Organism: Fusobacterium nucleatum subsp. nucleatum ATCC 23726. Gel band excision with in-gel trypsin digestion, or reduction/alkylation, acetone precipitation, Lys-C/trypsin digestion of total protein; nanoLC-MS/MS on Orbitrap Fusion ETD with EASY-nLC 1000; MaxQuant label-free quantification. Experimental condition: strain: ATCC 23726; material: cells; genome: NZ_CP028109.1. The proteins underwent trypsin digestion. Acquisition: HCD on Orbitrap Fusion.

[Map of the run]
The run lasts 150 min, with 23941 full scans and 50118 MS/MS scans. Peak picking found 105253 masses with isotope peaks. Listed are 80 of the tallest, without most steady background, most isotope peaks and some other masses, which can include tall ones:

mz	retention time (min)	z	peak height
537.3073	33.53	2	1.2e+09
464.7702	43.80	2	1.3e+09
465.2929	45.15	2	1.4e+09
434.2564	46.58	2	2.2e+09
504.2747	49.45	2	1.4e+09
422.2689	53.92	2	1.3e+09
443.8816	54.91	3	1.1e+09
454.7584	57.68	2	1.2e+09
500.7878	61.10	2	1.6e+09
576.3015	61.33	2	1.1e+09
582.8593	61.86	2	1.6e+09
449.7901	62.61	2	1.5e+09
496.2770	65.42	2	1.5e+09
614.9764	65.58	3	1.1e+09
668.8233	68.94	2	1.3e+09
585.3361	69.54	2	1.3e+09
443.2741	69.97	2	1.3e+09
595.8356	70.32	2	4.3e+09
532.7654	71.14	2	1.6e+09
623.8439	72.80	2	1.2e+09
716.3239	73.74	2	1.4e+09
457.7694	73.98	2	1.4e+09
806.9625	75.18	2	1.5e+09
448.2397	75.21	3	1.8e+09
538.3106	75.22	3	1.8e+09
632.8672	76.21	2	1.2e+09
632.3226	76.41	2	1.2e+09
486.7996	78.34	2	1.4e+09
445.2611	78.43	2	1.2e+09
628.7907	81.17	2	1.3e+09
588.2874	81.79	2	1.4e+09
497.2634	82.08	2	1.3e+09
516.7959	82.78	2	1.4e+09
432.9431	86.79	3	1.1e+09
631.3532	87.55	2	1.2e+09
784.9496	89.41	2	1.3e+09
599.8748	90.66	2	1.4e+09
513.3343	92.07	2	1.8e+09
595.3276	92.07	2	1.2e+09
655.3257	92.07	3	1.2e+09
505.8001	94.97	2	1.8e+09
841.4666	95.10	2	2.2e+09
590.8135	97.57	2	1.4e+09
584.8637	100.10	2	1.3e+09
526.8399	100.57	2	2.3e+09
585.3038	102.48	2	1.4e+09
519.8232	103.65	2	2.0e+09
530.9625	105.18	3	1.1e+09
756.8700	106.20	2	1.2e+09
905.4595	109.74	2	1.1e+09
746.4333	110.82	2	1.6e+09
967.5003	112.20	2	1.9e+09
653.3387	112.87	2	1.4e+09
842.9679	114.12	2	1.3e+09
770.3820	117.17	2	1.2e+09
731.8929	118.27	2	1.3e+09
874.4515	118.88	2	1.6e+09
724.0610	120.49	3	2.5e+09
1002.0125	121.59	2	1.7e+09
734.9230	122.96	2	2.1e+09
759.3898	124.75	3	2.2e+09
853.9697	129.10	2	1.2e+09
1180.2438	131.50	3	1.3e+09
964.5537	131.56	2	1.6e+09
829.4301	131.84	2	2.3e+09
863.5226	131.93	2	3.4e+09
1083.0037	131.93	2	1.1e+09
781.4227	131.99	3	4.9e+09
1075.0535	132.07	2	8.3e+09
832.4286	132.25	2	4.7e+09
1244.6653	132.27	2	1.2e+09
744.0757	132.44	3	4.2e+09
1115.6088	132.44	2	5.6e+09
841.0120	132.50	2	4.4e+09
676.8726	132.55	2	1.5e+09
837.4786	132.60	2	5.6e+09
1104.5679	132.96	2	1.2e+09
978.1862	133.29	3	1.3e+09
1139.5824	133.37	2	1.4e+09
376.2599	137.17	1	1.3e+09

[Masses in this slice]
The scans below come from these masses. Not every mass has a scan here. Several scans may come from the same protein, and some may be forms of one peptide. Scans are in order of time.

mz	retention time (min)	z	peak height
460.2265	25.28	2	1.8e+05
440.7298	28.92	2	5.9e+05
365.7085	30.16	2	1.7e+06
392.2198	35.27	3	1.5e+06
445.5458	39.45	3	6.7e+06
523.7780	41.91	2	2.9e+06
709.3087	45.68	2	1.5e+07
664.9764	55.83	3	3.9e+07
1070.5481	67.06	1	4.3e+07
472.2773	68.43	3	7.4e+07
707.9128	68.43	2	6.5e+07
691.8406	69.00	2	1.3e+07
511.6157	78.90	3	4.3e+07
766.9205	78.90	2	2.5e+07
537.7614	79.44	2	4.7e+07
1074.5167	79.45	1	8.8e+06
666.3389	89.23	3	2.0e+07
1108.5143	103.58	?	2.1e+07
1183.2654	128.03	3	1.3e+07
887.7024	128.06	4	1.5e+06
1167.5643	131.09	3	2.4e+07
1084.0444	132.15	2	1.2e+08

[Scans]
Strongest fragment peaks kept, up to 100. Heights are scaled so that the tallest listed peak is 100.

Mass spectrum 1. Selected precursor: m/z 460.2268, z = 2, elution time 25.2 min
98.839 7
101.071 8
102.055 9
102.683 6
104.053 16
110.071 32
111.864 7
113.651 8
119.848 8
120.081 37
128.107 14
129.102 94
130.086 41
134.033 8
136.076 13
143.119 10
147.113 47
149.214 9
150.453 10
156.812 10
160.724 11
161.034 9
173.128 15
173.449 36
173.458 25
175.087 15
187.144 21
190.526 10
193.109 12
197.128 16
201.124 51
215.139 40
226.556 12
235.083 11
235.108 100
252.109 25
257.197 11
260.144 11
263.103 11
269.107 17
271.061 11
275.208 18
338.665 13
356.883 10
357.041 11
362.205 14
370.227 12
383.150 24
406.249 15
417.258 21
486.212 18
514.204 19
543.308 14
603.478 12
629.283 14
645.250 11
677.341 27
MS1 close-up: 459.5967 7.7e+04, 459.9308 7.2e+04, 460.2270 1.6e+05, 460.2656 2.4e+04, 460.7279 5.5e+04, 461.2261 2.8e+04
Peptide: DFNHMKK
Probability correct: 0.99
Alternative assignments: none in contention
From: Sialic acid-binding periplasmic protein SiaP (siaP, D5RBC6)
Annotated peaks:
235.108  a2
129.102  y1-H2O
147.113  y1
130.086  y1-NH3
120.081  immonium F
110.071  immonium H
383.150  int NHM
514.204  b4
275.208  y2
486.212  a4
104.053  immonium M
406.249  y3
543.308  y4
257.197  y2-H2O
645.250  b5
263.103  b2

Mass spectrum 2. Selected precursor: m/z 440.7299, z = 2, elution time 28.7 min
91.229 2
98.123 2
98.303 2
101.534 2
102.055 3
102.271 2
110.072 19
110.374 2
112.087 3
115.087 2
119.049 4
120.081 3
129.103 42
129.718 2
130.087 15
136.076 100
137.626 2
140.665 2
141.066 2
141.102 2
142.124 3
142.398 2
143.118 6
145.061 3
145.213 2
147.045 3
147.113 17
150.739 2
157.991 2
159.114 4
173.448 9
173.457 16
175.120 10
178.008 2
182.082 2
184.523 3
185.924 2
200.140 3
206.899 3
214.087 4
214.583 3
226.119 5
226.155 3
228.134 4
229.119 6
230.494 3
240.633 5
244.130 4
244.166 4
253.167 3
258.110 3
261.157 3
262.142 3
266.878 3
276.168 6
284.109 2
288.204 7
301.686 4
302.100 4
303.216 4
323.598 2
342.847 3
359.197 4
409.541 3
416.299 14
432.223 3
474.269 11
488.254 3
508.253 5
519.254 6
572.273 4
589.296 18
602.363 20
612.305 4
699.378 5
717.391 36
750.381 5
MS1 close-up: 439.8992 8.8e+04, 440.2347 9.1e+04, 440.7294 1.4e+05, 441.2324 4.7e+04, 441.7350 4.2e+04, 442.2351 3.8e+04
Peptide: unidentified

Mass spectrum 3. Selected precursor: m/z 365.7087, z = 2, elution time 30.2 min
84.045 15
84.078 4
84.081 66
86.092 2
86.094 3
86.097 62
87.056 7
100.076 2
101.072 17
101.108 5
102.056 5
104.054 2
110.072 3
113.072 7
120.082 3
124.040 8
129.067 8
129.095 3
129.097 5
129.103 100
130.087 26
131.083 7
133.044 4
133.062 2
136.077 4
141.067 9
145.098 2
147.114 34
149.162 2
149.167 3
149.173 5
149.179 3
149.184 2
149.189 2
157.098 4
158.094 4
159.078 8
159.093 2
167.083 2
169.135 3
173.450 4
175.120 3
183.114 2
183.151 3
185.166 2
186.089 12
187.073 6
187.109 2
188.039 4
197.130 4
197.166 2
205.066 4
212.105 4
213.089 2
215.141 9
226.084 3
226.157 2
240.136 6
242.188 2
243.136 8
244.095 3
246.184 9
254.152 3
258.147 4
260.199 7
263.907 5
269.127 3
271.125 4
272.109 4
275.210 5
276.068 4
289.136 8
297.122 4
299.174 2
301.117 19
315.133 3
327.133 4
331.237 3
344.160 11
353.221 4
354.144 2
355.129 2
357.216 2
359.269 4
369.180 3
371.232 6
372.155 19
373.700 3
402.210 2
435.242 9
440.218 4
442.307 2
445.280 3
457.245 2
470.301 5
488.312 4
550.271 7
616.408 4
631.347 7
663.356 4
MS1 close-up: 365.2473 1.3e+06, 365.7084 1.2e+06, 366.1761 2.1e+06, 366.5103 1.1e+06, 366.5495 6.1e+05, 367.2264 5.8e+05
Peptide: VGENAIK
Probability correct: 0.98
Alternative assignments: none in contention
From: Sialic acid-binding periplasmic protein SiaP (siaP, D5RBC6)
Annotated peaks:
129.103  a2
84.081  immonium K-NH3
86.097  immonium L/I
147.114  y1
130.087  y1-NH3
301.117  int GEN
372.155  int GENA
84.045  immonium E-H2O
87.056  immonium N
260.199  y2
631.347  y6
102.056  immonium E
101.108  immonium K
258.147  a3
157.098  b2
297.122  int ENA-H2O
331.237  y3
315.133  int ENA
445.280  y4
299.174  int NAI
242.188  y2-H2O

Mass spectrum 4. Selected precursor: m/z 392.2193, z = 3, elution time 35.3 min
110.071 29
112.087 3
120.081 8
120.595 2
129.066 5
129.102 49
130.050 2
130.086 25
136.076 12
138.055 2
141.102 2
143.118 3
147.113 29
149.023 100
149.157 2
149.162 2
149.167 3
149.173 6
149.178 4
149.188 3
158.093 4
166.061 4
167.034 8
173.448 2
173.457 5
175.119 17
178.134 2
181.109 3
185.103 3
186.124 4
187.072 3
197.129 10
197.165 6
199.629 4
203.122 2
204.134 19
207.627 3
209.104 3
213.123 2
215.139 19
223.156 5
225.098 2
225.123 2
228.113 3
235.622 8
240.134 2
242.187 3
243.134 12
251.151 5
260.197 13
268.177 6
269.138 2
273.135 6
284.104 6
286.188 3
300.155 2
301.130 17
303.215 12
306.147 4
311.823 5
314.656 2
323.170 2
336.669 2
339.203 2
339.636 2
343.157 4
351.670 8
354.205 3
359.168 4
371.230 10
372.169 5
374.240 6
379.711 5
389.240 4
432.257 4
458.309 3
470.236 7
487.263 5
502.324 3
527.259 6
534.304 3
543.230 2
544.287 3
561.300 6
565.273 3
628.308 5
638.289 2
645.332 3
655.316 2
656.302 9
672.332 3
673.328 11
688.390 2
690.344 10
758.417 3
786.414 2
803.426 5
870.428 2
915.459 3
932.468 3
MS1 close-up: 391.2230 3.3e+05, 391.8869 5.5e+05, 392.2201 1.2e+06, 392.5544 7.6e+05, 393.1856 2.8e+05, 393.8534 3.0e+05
Peptide: KRSN(+0.98)GEIELK
Probability correct: 0.85
Alternative assignments: none in contention
From: Sialic acid-binding periplasmic protein SiaP (siaP, D5RBC6)
Annotated peaks:
129.102  y1-H2O
147.113  y1
130.086  y1-NH3
260.197  y2
673.328  b6
371.230  y3-H2O
656.302  b6-NH3
235.622  b4-NH3^2
470.236  b4-NH3
268.177  b2-NH3
527.259  b5-NH3
487.263  b4
359.168  int RSN(+0.98)
389.240  y3
242.187  y2-H2O
915.459  b8
645.332  a6
758.417  a7
544.287  b5
502.324  y4
112.087  immonium R-NH3
786.414  b7
300.155  int GEI
688.390  y6
655.316  b6-H2O

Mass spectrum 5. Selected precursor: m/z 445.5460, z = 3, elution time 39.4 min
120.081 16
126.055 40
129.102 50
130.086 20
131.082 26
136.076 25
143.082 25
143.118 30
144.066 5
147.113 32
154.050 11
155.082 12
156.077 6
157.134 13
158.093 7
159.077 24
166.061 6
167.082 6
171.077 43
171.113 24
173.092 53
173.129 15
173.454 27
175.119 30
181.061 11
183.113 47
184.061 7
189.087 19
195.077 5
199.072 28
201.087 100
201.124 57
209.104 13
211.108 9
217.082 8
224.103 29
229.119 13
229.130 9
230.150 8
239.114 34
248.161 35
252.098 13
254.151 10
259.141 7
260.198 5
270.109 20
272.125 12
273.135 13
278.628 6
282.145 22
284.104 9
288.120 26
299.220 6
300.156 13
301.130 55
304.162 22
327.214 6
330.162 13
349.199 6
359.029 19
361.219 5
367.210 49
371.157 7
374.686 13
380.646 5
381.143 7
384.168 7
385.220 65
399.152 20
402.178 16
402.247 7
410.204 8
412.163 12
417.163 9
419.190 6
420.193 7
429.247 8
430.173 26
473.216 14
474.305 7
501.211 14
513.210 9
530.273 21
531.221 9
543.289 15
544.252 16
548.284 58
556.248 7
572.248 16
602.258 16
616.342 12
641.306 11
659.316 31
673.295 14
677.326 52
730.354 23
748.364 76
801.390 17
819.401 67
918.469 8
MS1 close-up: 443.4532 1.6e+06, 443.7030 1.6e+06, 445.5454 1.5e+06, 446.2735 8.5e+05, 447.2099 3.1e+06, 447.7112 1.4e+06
Peptide: ESAEVAAEYHTK
Probability correct: 0.99
Alternative assignments: none in contention
From: Sialic acid-binding periplasmic protein SiaP (siaP, D5RBC6)
Annotated peaks:
748.364  y6
819.401  y7
385.220  y3
548.284  y4
677.326  y5
129.102  y1-H2O
367.210  y3-H2O
248.161  y2
147.113  y1
659.316  y5-H2O
199.072  b2-H2O
288.120  b3
430.173  int EYH
136.076  immonium Y
730.354  y6-H2O
282.145  int AEV-H2O
530.273  y4-H2O
130.086  y1-NH3
399.152  b4-H2O
270.109  b3-H2O
189.087  a2
801.390  y7-H2O
402.178  int YHT
501.211  int AEYH
330.162  y5-H2O^2
300.156  int AEV
374.686  y6^2
412.163  int EYH-H2O
272.125  int AAE
417.163  b4
531.221  int EYHT
918.469  y8
230.150  y2-H2O
410.204  y7^2
217.082  b2
384.168  int YHT-H2O

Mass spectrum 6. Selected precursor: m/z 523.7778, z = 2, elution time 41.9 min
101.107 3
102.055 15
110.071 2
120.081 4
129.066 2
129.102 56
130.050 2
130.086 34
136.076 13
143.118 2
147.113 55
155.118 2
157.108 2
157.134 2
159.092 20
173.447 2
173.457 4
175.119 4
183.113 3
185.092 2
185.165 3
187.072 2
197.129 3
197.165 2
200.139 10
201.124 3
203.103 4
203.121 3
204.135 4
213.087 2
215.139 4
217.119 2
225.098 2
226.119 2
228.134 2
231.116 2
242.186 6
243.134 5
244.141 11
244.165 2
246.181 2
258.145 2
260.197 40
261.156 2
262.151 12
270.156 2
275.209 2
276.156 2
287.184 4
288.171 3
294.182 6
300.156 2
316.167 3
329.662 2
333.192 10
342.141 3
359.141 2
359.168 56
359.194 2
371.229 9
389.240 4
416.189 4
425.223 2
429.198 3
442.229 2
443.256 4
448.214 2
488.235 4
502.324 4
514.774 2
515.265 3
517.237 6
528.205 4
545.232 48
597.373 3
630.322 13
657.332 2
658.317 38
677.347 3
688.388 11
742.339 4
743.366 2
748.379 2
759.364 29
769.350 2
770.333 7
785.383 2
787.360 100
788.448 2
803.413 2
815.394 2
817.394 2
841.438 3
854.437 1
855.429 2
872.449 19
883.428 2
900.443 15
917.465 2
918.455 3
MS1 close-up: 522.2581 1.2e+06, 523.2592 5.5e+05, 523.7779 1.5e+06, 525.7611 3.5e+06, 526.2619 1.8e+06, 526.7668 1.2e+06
Relative to scan 4, this peptide measures about 128.10 Da lighter. Shared peaks include scan 4's y1, y2, y3, y4 and y6. Moved by the same mass: scan 4's b4 to 359.168 (b3 here), b5 to 416.189 (b4 here), b6 to 545.232 (b5 here), b7 to 658.317 (b6 here), b8 to 787.360 (b7 here).
Peptide: RSN(+0.98)GEIELK
Probability correct: 0.99
Alternative assignments: none in contention
From: Sialic acid-binding periplasmic protein SiaP (siaP, D5RBC6)
Annotated peaks:
787.360  b7
359.168  b3
129.102  y1-H2O
147.113  y1
545.232  b5
260.197  y2
658.317  b6
130.086  y1-NH3
759.364  a7
872.449  a8
102.055  immonium E
900.443  b8
630.322  a6
244.141  b2
688.388  y6
371.229  y3-H2O
770.333  b7-NH3
517.237  a5
242.186  y2-H2O
243.134  int EI
528.205  b5-NH3
502.324  y4
389.240  y3
215.139  int EI-CO
416.189  b4
515.265  precursor-NH3^2
342.141  b3-NH3
101.107  immonium K
429.198  int GEIE
300.156  int GEI
514.774  precursor-H2O^2
769.350  b7-H2O
329.662  b6^2
803.413  y7
187.072  int GE

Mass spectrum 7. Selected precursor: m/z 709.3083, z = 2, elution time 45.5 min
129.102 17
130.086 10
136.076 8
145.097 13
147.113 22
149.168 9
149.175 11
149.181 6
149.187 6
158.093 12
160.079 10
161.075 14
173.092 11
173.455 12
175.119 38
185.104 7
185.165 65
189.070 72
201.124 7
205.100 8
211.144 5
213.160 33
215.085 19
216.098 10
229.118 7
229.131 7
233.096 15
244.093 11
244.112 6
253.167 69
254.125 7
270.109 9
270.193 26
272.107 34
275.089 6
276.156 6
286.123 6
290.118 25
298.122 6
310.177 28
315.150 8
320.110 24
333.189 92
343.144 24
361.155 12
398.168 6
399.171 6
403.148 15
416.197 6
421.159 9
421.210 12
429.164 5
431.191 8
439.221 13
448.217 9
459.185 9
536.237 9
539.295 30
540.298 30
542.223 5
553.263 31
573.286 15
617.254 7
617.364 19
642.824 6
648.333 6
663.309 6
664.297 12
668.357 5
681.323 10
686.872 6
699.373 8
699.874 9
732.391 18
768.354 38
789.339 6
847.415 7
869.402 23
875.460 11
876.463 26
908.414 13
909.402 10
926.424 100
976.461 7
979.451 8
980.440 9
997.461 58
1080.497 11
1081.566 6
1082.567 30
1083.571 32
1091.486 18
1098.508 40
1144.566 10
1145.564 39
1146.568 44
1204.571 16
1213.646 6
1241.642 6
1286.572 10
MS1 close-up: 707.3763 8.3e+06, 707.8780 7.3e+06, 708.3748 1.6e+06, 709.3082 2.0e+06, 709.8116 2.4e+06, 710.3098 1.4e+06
Peptide: MGMTAGTSQNEYK
Probability correct: 0.99
Alternative assignments: none in contention
From: Sialic acid-binding periplasmic protein SiaP (siaP, D5RBC6)
Annotated peaks:
926.424  y8
189.070  b2
997.461  y9
1098.508  y10
768.354  y6
272.107  int GMT-H2O
553.263  y4
310.177  y2
290.118  int GMT
320.110  b3
869.402  y7
147.113  y1
129.102  y1-H2O
403.148  b4-H2O
161.075  a2
439.221  y3
908.414  y8-H2O
421.210  y3-H2O
361.155  int GMTA
664.297  y5-NH3
1080.497  y10-H2O
1286.572  y12
130.086  y1-NH3
681.323  y5
909.402  y8-NH3
421.159  b4
536.237  y4-NH3
459.185  int SQNE
980.440  y9-NH3
979.451  y9-H2O
136.076  immonium Y
431.191  int TSQN
663.309  y5-H2O

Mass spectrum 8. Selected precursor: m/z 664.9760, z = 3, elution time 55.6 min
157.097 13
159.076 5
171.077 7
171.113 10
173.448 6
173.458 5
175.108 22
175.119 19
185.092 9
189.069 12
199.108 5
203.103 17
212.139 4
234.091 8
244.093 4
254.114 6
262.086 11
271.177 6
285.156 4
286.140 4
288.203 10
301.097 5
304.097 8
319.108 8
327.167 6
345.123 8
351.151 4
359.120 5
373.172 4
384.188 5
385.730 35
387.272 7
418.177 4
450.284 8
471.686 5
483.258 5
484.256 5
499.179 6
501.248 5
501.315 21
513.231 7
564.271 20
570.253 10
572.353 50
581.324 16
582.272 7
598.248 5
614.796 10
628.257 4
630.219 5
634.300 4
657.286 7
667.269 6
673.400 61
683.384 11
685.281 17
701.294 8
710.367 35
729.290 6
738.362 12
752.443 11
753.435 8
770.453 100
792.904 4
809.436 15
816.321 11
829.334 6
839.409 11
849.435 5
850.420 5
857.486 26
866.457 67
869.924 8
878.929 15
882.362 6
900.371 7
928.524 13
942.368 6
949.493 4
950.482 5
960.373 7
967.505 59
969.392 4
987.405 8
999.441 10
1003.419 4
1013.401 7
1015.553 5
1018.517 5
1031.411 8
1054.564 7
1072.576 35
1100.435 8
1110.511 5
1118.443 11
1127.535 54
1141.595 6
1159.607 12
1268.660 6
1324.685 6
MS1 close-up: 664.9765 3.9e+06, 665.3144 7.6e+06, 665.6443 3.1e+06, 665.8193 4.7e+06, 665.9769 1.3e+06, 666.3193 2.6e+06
Peptide: no reliable match
A peptide near this m/z would explain some peaks: TTC(+57.02)TGVEMFRK (2+, m/z 665.32): b2 203.103, y3 450.284, y4 581.324, y5 710.367, y6 809.436, y7 866.457, y8 967.505, y9 1127.535

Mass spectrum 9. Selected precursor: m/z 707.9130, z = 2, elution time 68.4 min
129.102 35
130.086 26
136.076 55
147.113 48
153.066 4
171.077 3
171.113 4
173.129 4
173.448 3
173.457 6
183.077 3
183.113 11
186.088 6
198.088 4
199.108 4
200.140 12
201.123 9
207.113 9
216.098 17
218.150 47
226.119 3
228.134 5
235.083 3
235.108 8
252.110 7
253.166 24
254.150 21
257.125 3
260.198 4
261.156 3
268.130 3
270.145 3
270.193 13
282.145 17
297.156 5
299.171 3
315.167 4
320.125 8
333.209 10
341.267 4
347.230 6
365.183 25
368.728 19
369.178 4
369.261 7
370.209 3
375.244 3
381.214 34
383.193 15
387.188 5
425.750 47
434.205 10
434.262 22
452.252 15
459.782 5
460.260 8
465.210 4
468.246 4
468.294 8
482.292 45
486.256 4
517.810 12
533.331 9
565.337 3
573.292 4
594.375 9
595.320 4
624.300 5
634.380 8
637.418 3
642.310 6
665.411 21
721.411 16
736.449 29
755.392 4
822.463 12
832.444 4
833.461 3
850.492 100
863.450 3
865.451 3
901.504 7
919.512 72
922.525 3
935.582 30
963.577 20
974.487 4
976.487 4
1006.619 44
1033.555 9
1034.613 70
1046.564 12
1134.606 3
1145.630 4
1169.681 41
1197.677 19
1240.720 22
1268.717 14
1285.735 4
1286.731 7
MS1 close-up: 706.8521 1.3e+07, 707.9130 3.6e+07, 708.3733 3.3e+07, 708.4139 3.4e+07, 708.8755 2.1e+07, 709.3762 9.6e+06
Peptide: LRVPGAAANLAYAK
Probability correct: 0.99
Alternative assignments: none in contention
From: Sialic acid-binding periplasmic protein SiaP (siaP, D5RBC6)
Annotated peaks:
850.492  b9
1034.613  b11
136.076  immonium Y
147.113  y1
425.750  b9^2
218.150  y2
482.292  b10^2
1006.619  a11
1169.681  a12
129.102  y1-H2O
381.214  y3
935.582  a10
736.449  b8
130.086  y1-NH3
253.166  b2-NH3
1240.720  a13
254.150  int VPG
665.411  b7
963.577  b10
1197.677  b12
368.728  b8^2
452.252  y4
1268.717  b13
270.193  b2
517.810  b11^2
1046.564  y11
200.140  y2-H2O
333.209  b7^2
201.123  y2-NH3
594.375  b6
207.113  int AY-CO
235.108  int AY
369.261  b3
186.088  int AN
297.156  int PGAA
228.134  int NL
341.267  a3
1145.630  y12
257.125  int AAN
565.337  y5
833.461  b9-NH3
370.209  int AANL
226.119  int PGA
299.171  int ANL
637.418  a7

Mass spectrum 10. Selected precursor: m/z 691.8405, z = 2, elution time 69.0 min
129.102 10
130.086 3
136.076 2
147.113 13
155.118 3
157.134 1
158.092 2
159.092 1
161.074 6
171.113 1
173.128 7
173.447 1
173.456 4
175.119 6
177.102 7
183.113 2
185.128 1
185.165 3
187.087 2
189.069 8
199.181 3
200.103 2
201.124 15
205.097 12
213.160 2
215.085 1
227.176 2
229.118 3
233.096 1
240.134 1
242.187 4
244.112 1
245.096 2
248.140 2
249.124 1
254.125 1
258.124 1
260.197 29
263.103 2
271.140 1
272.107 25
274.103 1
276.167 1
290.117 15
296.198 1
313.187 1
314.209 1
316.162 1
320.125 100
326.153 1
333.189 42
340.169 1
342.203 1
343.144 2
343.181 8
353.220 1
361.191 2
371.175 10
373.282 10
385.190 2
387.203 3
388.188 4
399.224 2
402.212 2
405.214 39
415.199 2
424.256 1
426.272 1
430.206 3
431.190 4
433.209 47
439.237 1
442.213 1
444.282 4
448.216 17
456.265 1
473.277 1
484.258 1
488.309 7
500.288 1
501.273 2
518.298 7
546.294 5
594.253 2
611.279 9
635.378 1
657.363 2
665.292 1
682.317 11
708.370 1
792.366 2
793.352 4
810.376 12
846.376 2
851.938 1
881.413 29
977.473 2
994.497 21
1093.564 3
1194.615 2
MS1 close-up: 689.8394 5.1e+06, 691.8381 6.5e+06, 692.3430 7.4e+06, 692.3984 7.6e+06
Peptide: GMTVLAQAYN(+0.98)GTR
Probability correct: 0.99
Alternative assignments: none in contention
From: Sialic acid-binding periplasmic protein SiaP (siaP, D5RBC6)
Annotated peaks:
333.189  y3
881.413  y8
272.107  b3-H2O
994.497  y9
448.216  y4
290.117  b3
810.376  y7
682.317  y6
371.175  b4-H2O
611.279  y5
189.069  b2
161.074  a2
175.119  y1
793.352  y7-NH3
431.190  y4-NH3
1093.564  y10
430.206  y4-H2O
136.076  immonium Y
792.366  y7-H2O
1194.615  y11
594.253  y5-NH3
158.092  y1-NH3
977.473  y9-NH3
313.187  int LAQ
271.140  int AQA
316.162  y3-NH3
276.167  y2
484.258  b5-H2O
274.103  int N(+0.98)GT
665.292  y6-NH3
314.209  int TVL
296.198  int TVL-H2O

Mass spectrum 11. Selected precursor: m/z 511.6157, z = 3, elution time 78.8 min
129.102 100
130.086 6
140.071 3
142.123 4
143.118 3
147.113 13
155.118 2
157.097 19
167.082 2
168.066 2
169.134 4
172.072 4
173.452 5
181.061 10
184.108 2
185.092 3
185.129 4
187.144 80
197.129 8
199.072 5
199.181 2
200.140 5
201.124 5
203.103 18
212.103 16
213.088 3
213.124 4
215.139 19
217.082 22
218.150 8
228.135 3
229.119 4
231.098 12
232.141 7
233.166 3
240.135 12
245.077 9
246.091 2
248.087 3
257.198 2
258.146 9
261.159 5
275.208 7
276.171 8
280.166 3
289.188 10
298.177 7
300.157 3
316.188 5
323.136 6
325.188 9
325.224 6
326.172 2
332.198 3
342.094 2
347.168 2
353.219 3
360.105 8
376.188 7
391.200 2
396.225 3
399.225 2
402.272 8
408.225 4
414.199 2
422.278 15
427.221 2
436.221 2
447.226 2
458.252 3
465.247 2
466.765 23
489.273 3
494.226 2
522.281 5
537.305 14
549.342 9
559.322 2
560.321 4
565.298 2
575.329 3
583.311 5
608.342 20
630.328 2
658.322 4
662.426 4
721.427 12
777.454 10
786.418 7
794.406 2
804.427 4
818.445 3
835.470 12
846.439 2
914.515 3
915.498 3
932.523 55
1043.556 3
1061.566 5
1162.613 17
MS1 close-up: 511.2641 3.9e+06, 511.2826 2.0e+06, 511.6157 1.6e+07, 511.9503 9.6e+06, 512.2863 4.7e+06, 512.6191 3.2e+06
Peptide: GVTITEPNLADFKK
Probability correct: 0.99
Alternative assignments: none in contention
From: Sialic acid-binding periplasmic protein SiaP (siaP, D5RBC6)
Annotated peaks:
129.102  a2
187.144  int TI-CO
932.523  y8
466.765  y8^2
608.342  y5
215.139  int TI
157.097  b2
203.103  int TE-CO
1162.613  y10
212.103  int PN
422.278  y3
537.305  y4
147.113  y1
721.427  y6
835.470  y7
231.098  int TE
240.135  b3-H2O
258.146  b3
325.188  int PNL
197.129  int TI-H2O
276.171  int FK
275.208  y2
298.177  int TIT-H2O
130.086  y1-NH3
583.311  b6-H2O
522.281  y9-H2O^2
316.188  int TIT
1061.566  y9
200.140  int NL-CO
201.124  int VT
658.322  int PNLADF
185.129  int LA
458.252  y8-NH3^2
915.498  y8-NH3
213.088  int TE-H2O
818.445  y7-NH3
396.225  int PNLA
1043.556  y9-H2O
300.157  int LAD
353.219  b4-H2O
914.515  y8-H2O
228.135  int NL
447.226  int LADF
391.200  int DFK
414.199  int NLAD
184.108  int PN-CO
794.406  b8-H2O
257.198  y2-H2O

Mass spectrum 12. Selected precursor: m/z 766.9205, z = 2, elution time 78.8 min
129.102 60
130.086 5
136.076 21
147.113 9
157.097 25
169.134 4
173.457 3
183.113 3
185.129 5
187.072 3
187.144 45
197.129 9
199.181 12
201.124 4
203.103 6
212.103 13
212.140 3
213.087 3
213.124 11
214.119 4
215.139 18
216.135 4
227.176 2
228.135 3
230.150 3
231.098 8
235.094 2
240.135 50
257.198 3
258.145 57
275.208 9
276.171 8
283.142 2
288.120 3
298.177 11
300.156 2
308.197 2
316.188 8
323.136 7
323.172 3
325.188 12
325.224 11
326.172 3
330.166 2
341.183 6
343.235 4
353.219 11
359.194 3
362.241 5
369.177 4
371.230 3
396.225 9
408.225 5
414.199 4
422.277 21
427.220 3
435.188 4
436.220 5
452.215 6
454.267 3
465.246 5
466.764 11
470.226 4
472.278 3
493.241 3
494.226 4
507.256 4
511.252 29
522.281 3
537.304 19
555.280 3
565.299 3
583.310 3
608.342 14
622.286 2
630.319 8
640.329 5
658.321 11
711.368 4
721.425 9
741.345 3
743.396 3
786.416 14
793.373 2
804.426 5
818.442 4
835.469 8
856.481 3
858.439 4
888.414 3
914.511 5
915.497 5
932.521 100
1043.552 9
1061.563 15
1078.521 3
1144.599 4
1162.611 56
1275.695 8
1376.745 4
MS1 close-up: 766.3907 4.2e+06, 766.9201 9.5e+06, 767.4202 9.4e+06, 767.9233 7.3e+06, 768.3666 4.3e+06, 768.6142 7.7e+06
Same neutral mass as scan 11, at another charge and at about the same time. The peaks in common include that scan's y4, y5, y6, y7, y8, y8^2, y9 and y10.
Peptide: GVTITEPNLADFKK
Probability correct: 0.99
Alternative assignments: none in contention
From: Sialic acid-binding periplasmic protein SiaP (siaP, D5RBC6)
Annotated peaks:
932.521  y8
129.102  a2
258.145  b3
1162.611  y10
240.135  b3-H2O
187.144  int TI-CO
511.252  int PNLAD
157.097  b2
422.277  y3
537.304  y4
215.139  int TI
1061.563  y9
608.342  y5
212.103  int PN
325.188  int PNL
353.219  b4-H2O
298.177  int TIT-H2O
658.321  int PNLADF
466.764  y8^2
147.113  y1
721.425  y6
275.208  y2
1043.552  y9-H2O
197.129  int TI-H2O
396.225  int PNLA
276.171  int FK
316.188  int TIT
1275.695  y11
231.098  int TE
835.469  y7
203.103  int TE-CO
915.497  y8-NH3
130.086  y1-NH3
914.511  y8-H2O
185.129  int LA
1376.745  y12
201.124  int VT
343.235  a4
414.199  int NLAD
818.442  y7-NH3
1144.599  y10-H2O
522.281  y9-H2O^2
583.310  b6-H2O
183.113  int VT-H2O
472.278  b5
454.267  b5-H2O
213.087  int TE-H2O
257.198  y2-H2O
228.135  int NL
371.230  b4
230.150  a3
187.072  int AD
300.156  int LAD

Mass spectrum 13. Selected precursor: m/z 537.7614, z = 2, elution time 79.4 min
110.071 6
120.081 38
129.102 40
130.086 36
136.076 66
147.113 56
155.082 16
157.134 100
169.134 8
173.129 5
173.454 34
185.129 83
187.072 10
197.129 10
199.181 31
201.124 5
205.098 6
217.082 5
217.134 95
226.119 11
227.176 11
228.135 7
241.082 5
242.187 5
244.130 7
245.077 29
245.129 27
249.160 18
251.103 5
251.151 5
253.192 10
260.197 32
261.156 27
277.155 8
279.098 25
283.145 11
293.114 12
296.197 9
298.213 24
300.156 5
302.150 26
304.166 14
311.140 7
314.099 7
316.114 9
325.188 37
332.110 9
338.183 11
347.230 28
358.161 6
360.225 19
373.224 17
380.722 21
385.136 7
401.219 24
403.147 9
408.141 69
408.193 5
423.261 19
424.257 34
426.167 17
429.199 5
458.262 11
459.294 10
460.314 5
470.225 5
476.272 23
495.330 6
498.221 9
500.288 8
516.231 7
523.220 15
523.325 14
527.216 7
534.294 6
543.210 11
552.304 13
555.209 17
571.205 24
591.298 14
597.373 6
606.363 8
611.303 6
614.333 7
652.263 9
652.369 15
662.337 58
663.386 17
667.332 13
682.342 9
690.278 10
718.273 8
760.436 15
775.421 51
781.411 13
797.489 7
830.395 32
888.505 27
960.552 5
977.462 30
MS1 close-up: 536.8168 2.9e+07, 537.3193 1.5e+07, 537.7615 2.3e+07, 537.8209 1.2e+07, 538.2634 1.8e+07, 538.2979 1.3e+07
Peptide: PFYDEYIK
Probability correct: 0.99
Alternative assignments: none in contention
From: Sialic acid-binding periplasmic protein SiaP (siaP, D5RBC6)
Annotated peaks:
217.134  a2
408.141  int YDE
136.076  immonium Y
147.113  y1
129.102  y1-H2O
120.081  immonium F
130.086  y1-NH3
830.395  y6
260.197  y2
977.462  y7
245.129  b2
571.205  int YDEY
423.261  y3
555.209  int FYDE
426.167  int FYD
523.220  b4
667.332  y5
552.304  y4
652.263  b5
534.294  y4-H2O
242.187  y2-H2O
408.193  b3

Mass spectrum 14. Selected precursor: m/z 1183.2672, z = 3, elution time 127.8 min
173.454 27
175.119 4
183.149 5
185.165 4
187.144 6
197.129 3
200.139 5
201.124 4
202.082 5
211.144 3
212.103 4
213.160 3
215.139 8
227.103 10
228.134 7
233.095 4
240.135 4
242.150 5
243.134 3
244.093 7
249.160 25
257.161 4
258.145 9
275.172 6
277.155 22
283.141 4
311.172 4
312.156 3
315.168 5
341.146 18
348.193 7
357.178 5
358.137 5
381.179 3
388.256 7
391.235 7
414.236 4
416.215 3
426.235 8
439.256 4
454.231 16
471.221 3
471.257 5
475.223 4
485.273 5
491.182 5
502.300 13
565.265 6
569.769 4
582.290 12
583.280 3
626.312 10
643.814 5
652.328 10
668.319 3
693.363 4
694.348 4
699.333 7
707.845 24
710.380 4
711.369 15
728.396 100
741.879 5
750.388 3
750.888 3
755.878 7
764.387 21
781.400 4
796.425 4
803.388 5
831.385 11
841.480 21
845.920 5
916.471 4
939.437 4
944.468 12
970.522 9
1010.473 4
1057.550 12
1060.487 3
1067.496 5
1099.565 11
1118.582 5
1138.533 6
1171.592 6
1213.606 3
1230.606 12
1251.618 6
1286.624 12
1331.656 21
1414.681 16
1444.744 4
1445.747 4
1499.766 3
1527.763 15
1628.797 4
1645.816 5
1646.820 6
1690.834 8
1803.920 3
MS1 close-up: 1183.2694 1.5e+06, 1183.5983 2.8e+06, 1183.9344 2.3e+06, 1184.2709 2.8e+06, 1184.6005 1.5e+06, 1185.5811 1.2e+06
Peptide: YLAMTNHILNDQLYLVSNITMEELPENLQK
Probability correct: 0.99
Alternative assignments: none in contention
From: Sialic acid-binding periplasmic protein SiaP (siaP, D5RBC6)
Annotated peaks:
728.396  y6
249.160  a2
707.845  b12^2
277.155  b2
764.387  b13^2
841.480  y7
1331.656  y11
341.146  int PEN
454.231  int LPEN
1414.681  b12
1527.763  b13
711.369  y6-NH3
502.300  y4
944.468  b8
1230.606  y10
1286.624  b11
582.290  int PENLQ
1057.550  b9
831.385  b7
1099.565  y9
227.103  int PE
258.145  y2-NH3
970.522  y8
215.139  int IT
1690.834  b14
228.134  int LN
755.878  b13-NH3^2
348.193  b3
388.256  y3
244.093  int DQ
699.333  b12-NH3^2
1646.820  y14 13C
275.172  y2
1171.592  b10
187.144  int IT-CO
643.814  b11^2
357.178  int DQL
358.137  int NDQ
485.273  y4-NH3
202.082  int SN
845.920  b14^2
200.139  int LN-CO
803.388  a7
1645.816  y14
242.150  int QL
491.182  int TMEE
315.168  int SNI
183.149  int LP-CO
233.095  int MT
1445.747  y12 13C
710.380  y6-H2O
1444.744  y12
257.161  y2-H2O
185.165  int LV-CO
1628.797  y14-NH3
916.471  a8
414.236  int LVSN
475.223  int ITME
1499.766  a13
471.221  int LNDQ
1803.920  b15
416.215  int SNIT
243.134  int EL
197.129  int IT-H2O
213.160  int LV
211.144  int LP

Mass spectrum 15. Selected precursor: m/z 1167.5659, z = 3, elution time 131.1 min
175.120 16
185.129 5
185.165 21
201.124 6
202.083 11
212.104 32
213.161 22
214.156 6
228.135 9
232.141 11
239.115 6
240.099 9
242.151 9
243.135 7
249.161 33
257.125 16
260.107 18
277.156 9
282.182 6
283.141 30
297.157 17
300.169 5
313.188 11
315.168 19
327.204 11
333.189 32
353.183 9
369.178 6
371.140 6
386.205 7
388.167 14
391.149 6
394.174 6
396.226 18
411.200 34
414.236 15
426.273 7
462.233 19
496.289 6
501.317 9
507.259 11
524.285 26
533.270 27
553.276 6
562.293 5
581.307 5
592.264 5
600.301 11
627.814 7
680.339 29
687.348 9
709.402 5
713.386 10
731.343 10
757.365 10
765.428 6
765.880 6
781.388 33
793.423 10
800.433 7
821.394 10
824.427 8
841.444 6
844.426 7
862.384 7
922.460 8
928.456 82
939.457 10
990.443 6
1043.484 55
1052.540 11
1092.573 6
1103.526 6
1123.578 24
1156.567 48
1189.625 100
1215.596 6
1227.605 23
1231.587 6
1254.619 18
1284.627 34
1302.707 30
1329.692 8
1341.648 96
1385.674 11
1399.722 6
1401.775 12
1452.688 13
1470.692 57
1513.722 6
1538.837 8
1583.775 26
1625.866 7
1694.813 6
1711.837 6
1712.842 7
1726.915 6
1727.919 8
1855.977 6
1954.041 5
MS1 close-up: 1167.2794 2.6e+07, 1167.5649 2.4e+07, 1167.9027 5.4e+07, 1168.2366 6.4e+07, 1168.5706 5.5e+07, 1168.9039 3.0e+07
Peptide: LYPNAQLGKDDLAMMQQLEGGALDFTFAETGR
Probability correct: 0.99
Alternative assignments: none in contention
From: Sialic acid-binding periplasmic protein SiaP (siaP, D5RBC6)
Annotated peaks:
1341.648  y13
928.456  y8
1470.692  y14
1043.484  y9
1156.567  y10
411.200  int PNAQ
1284.627  y12
781.388  y7
249.161  a2
333.189  y3
212.104  int PN
283.141  int PNA
680.339  y6
533.270  y5
1583.775  y15
524.285  int PNAQL
1227.605  y11
462.233  y4
260.107  int MQ
257.125  int QQ
175.120  y1
414.236  int LGKD
388.167  int MQQ
1452.688  y14-H2O
313.188  int AQL
232.141  y2
687.348  b6
242.151  int QL
277.156  b2
800.433  b7
1712.842  y16 13C
243.135  int LE
1399.722  b13
391.149  int MMQ
214.156  int QL-CO
1694.813  y16-NH3
1711.837  y16
1215.596  b11
185.129  int LA
581.307  int PNAQLG

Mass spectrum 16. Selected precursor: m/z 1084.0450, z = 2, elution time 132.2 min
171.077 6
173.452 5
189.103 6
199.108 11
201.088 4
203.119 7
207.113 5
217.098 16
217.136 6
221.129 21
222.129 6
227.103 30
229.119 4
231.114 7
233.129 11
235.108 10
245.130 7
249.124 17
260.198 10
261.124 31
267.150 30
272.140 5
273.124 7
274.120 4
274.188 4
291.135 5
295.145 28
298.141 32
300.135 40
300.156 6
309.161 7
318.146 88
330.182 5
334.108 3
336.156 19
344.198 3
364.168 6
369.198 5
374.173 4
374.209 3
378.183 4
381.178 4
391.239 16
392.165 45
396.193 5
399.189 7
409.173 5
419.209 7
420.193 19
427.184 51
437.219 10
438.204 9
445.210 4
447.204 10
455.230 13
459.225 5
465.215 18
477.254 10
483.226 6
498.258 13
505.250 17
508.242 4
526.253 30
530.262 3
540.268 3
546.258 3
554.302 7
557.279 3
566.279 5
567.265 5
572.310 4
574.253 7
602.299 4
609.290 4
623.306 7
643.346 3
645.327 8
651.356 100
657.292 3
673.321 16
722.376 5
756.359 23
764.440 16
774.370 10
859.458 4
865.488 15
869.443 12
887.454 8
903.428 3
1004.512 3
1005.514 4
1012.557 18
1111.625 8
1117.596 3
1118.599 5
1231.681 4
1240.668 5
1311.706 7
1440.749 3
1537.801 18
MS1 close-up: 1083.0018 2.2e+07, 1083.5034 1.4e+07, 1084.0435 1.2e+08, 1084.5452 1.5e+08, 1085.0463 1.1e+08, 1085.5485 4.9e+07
Peptide: FSTFFPEAEVFTLPYMIK
Probability correct: 0.99
Alternative assignments: none in contention
From: Sialic acid-binding periplasmic protein SiaP (siaP, D5RBC6)
Annotated peaks:
651.356  y5
318.146  b3-H2O
427.184  int PEAE
392.165  int PYM
298.141  int PEA
526.253  int PEAEV
336.156  b3
1537.801  y13
465.215  b4-H2O
1012.557  y8
505.250  int LPYM
673.321  int PEAEVF
764.440  y6
217.098  b2-H2O
391.239  y3
865.488  y7
455.230  a4
260.198  y2
235.108  b2
1111.625  y9
1311.706  y11
554.302  y4
483.226  b4
300.156  int AEV
1240.668  y10
207.113  a2
396.193  int TFF
374.173  int FPE
445.210  int FPEA
378.183  int TFF-H2O
374.209  y3-NH3
1440.749  y12

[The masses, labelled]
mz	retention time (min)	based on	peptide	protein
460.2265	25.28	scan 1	DFNHMKK	siaP
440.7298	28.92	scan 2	unassigned	-
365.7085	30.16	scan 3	VGENAIK	siaP
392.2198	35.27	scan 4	KRSN(+0.98)GEIELK	siaP
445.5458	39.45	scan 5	ESAEVAAEYHTK	siaP
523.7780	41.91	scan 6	RSN(+0.98)GEIELK	siaP
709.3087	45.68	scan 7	MGMTAGTSQNEYK	siaP
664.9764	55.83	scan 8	unassigned	-
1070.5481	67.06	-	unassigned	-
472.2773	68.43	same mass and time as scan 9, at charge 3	LRVPGAAANLAYAK	siaP
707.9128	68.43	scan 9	LRVPGAAANLAYAK	siaP
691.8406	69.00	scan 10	GMTVLAQAYN(+0.98)GTR	siaP
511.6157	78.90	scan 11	GVTITEPNLADFKK	siaP
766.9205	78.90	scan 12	GVTITEPNLADFKK	siaP
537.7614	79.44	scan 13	PFYDEYIK	siaP
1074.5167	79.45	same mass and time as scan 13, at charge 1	PFYDEYIK	siaP
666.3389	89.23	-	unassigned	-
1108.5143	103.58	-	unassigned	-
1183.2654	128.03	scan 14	YLAMTNHILNDQLYLVSNITMEELPENLQK	siaP
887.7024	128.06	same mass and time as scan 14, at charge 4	YLAMTNHILNDQLYLVSNITMEELPENLQK	siaP
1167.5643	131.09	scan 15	LYPNAQLGKDDLAMMQQLEGGALDFTFAETGR	siaP
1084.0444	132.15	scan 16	FSTFFPEAEVFTLPYMIK	siaP

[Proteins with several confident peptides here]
- Scans 1, 3, 4, 5, 6, 7, 9, 10, 11, 12, 13, 14, 15 and 16: 13 peptides of Sialic acid-binding periplasmic protein SiaP (siaP, D5RBC6). These scans cover residues 29-41, 52-118, 137-149, 168-181, 225-254, 258-269, 286-299, 303-310 and 315-321 of its 327 residues.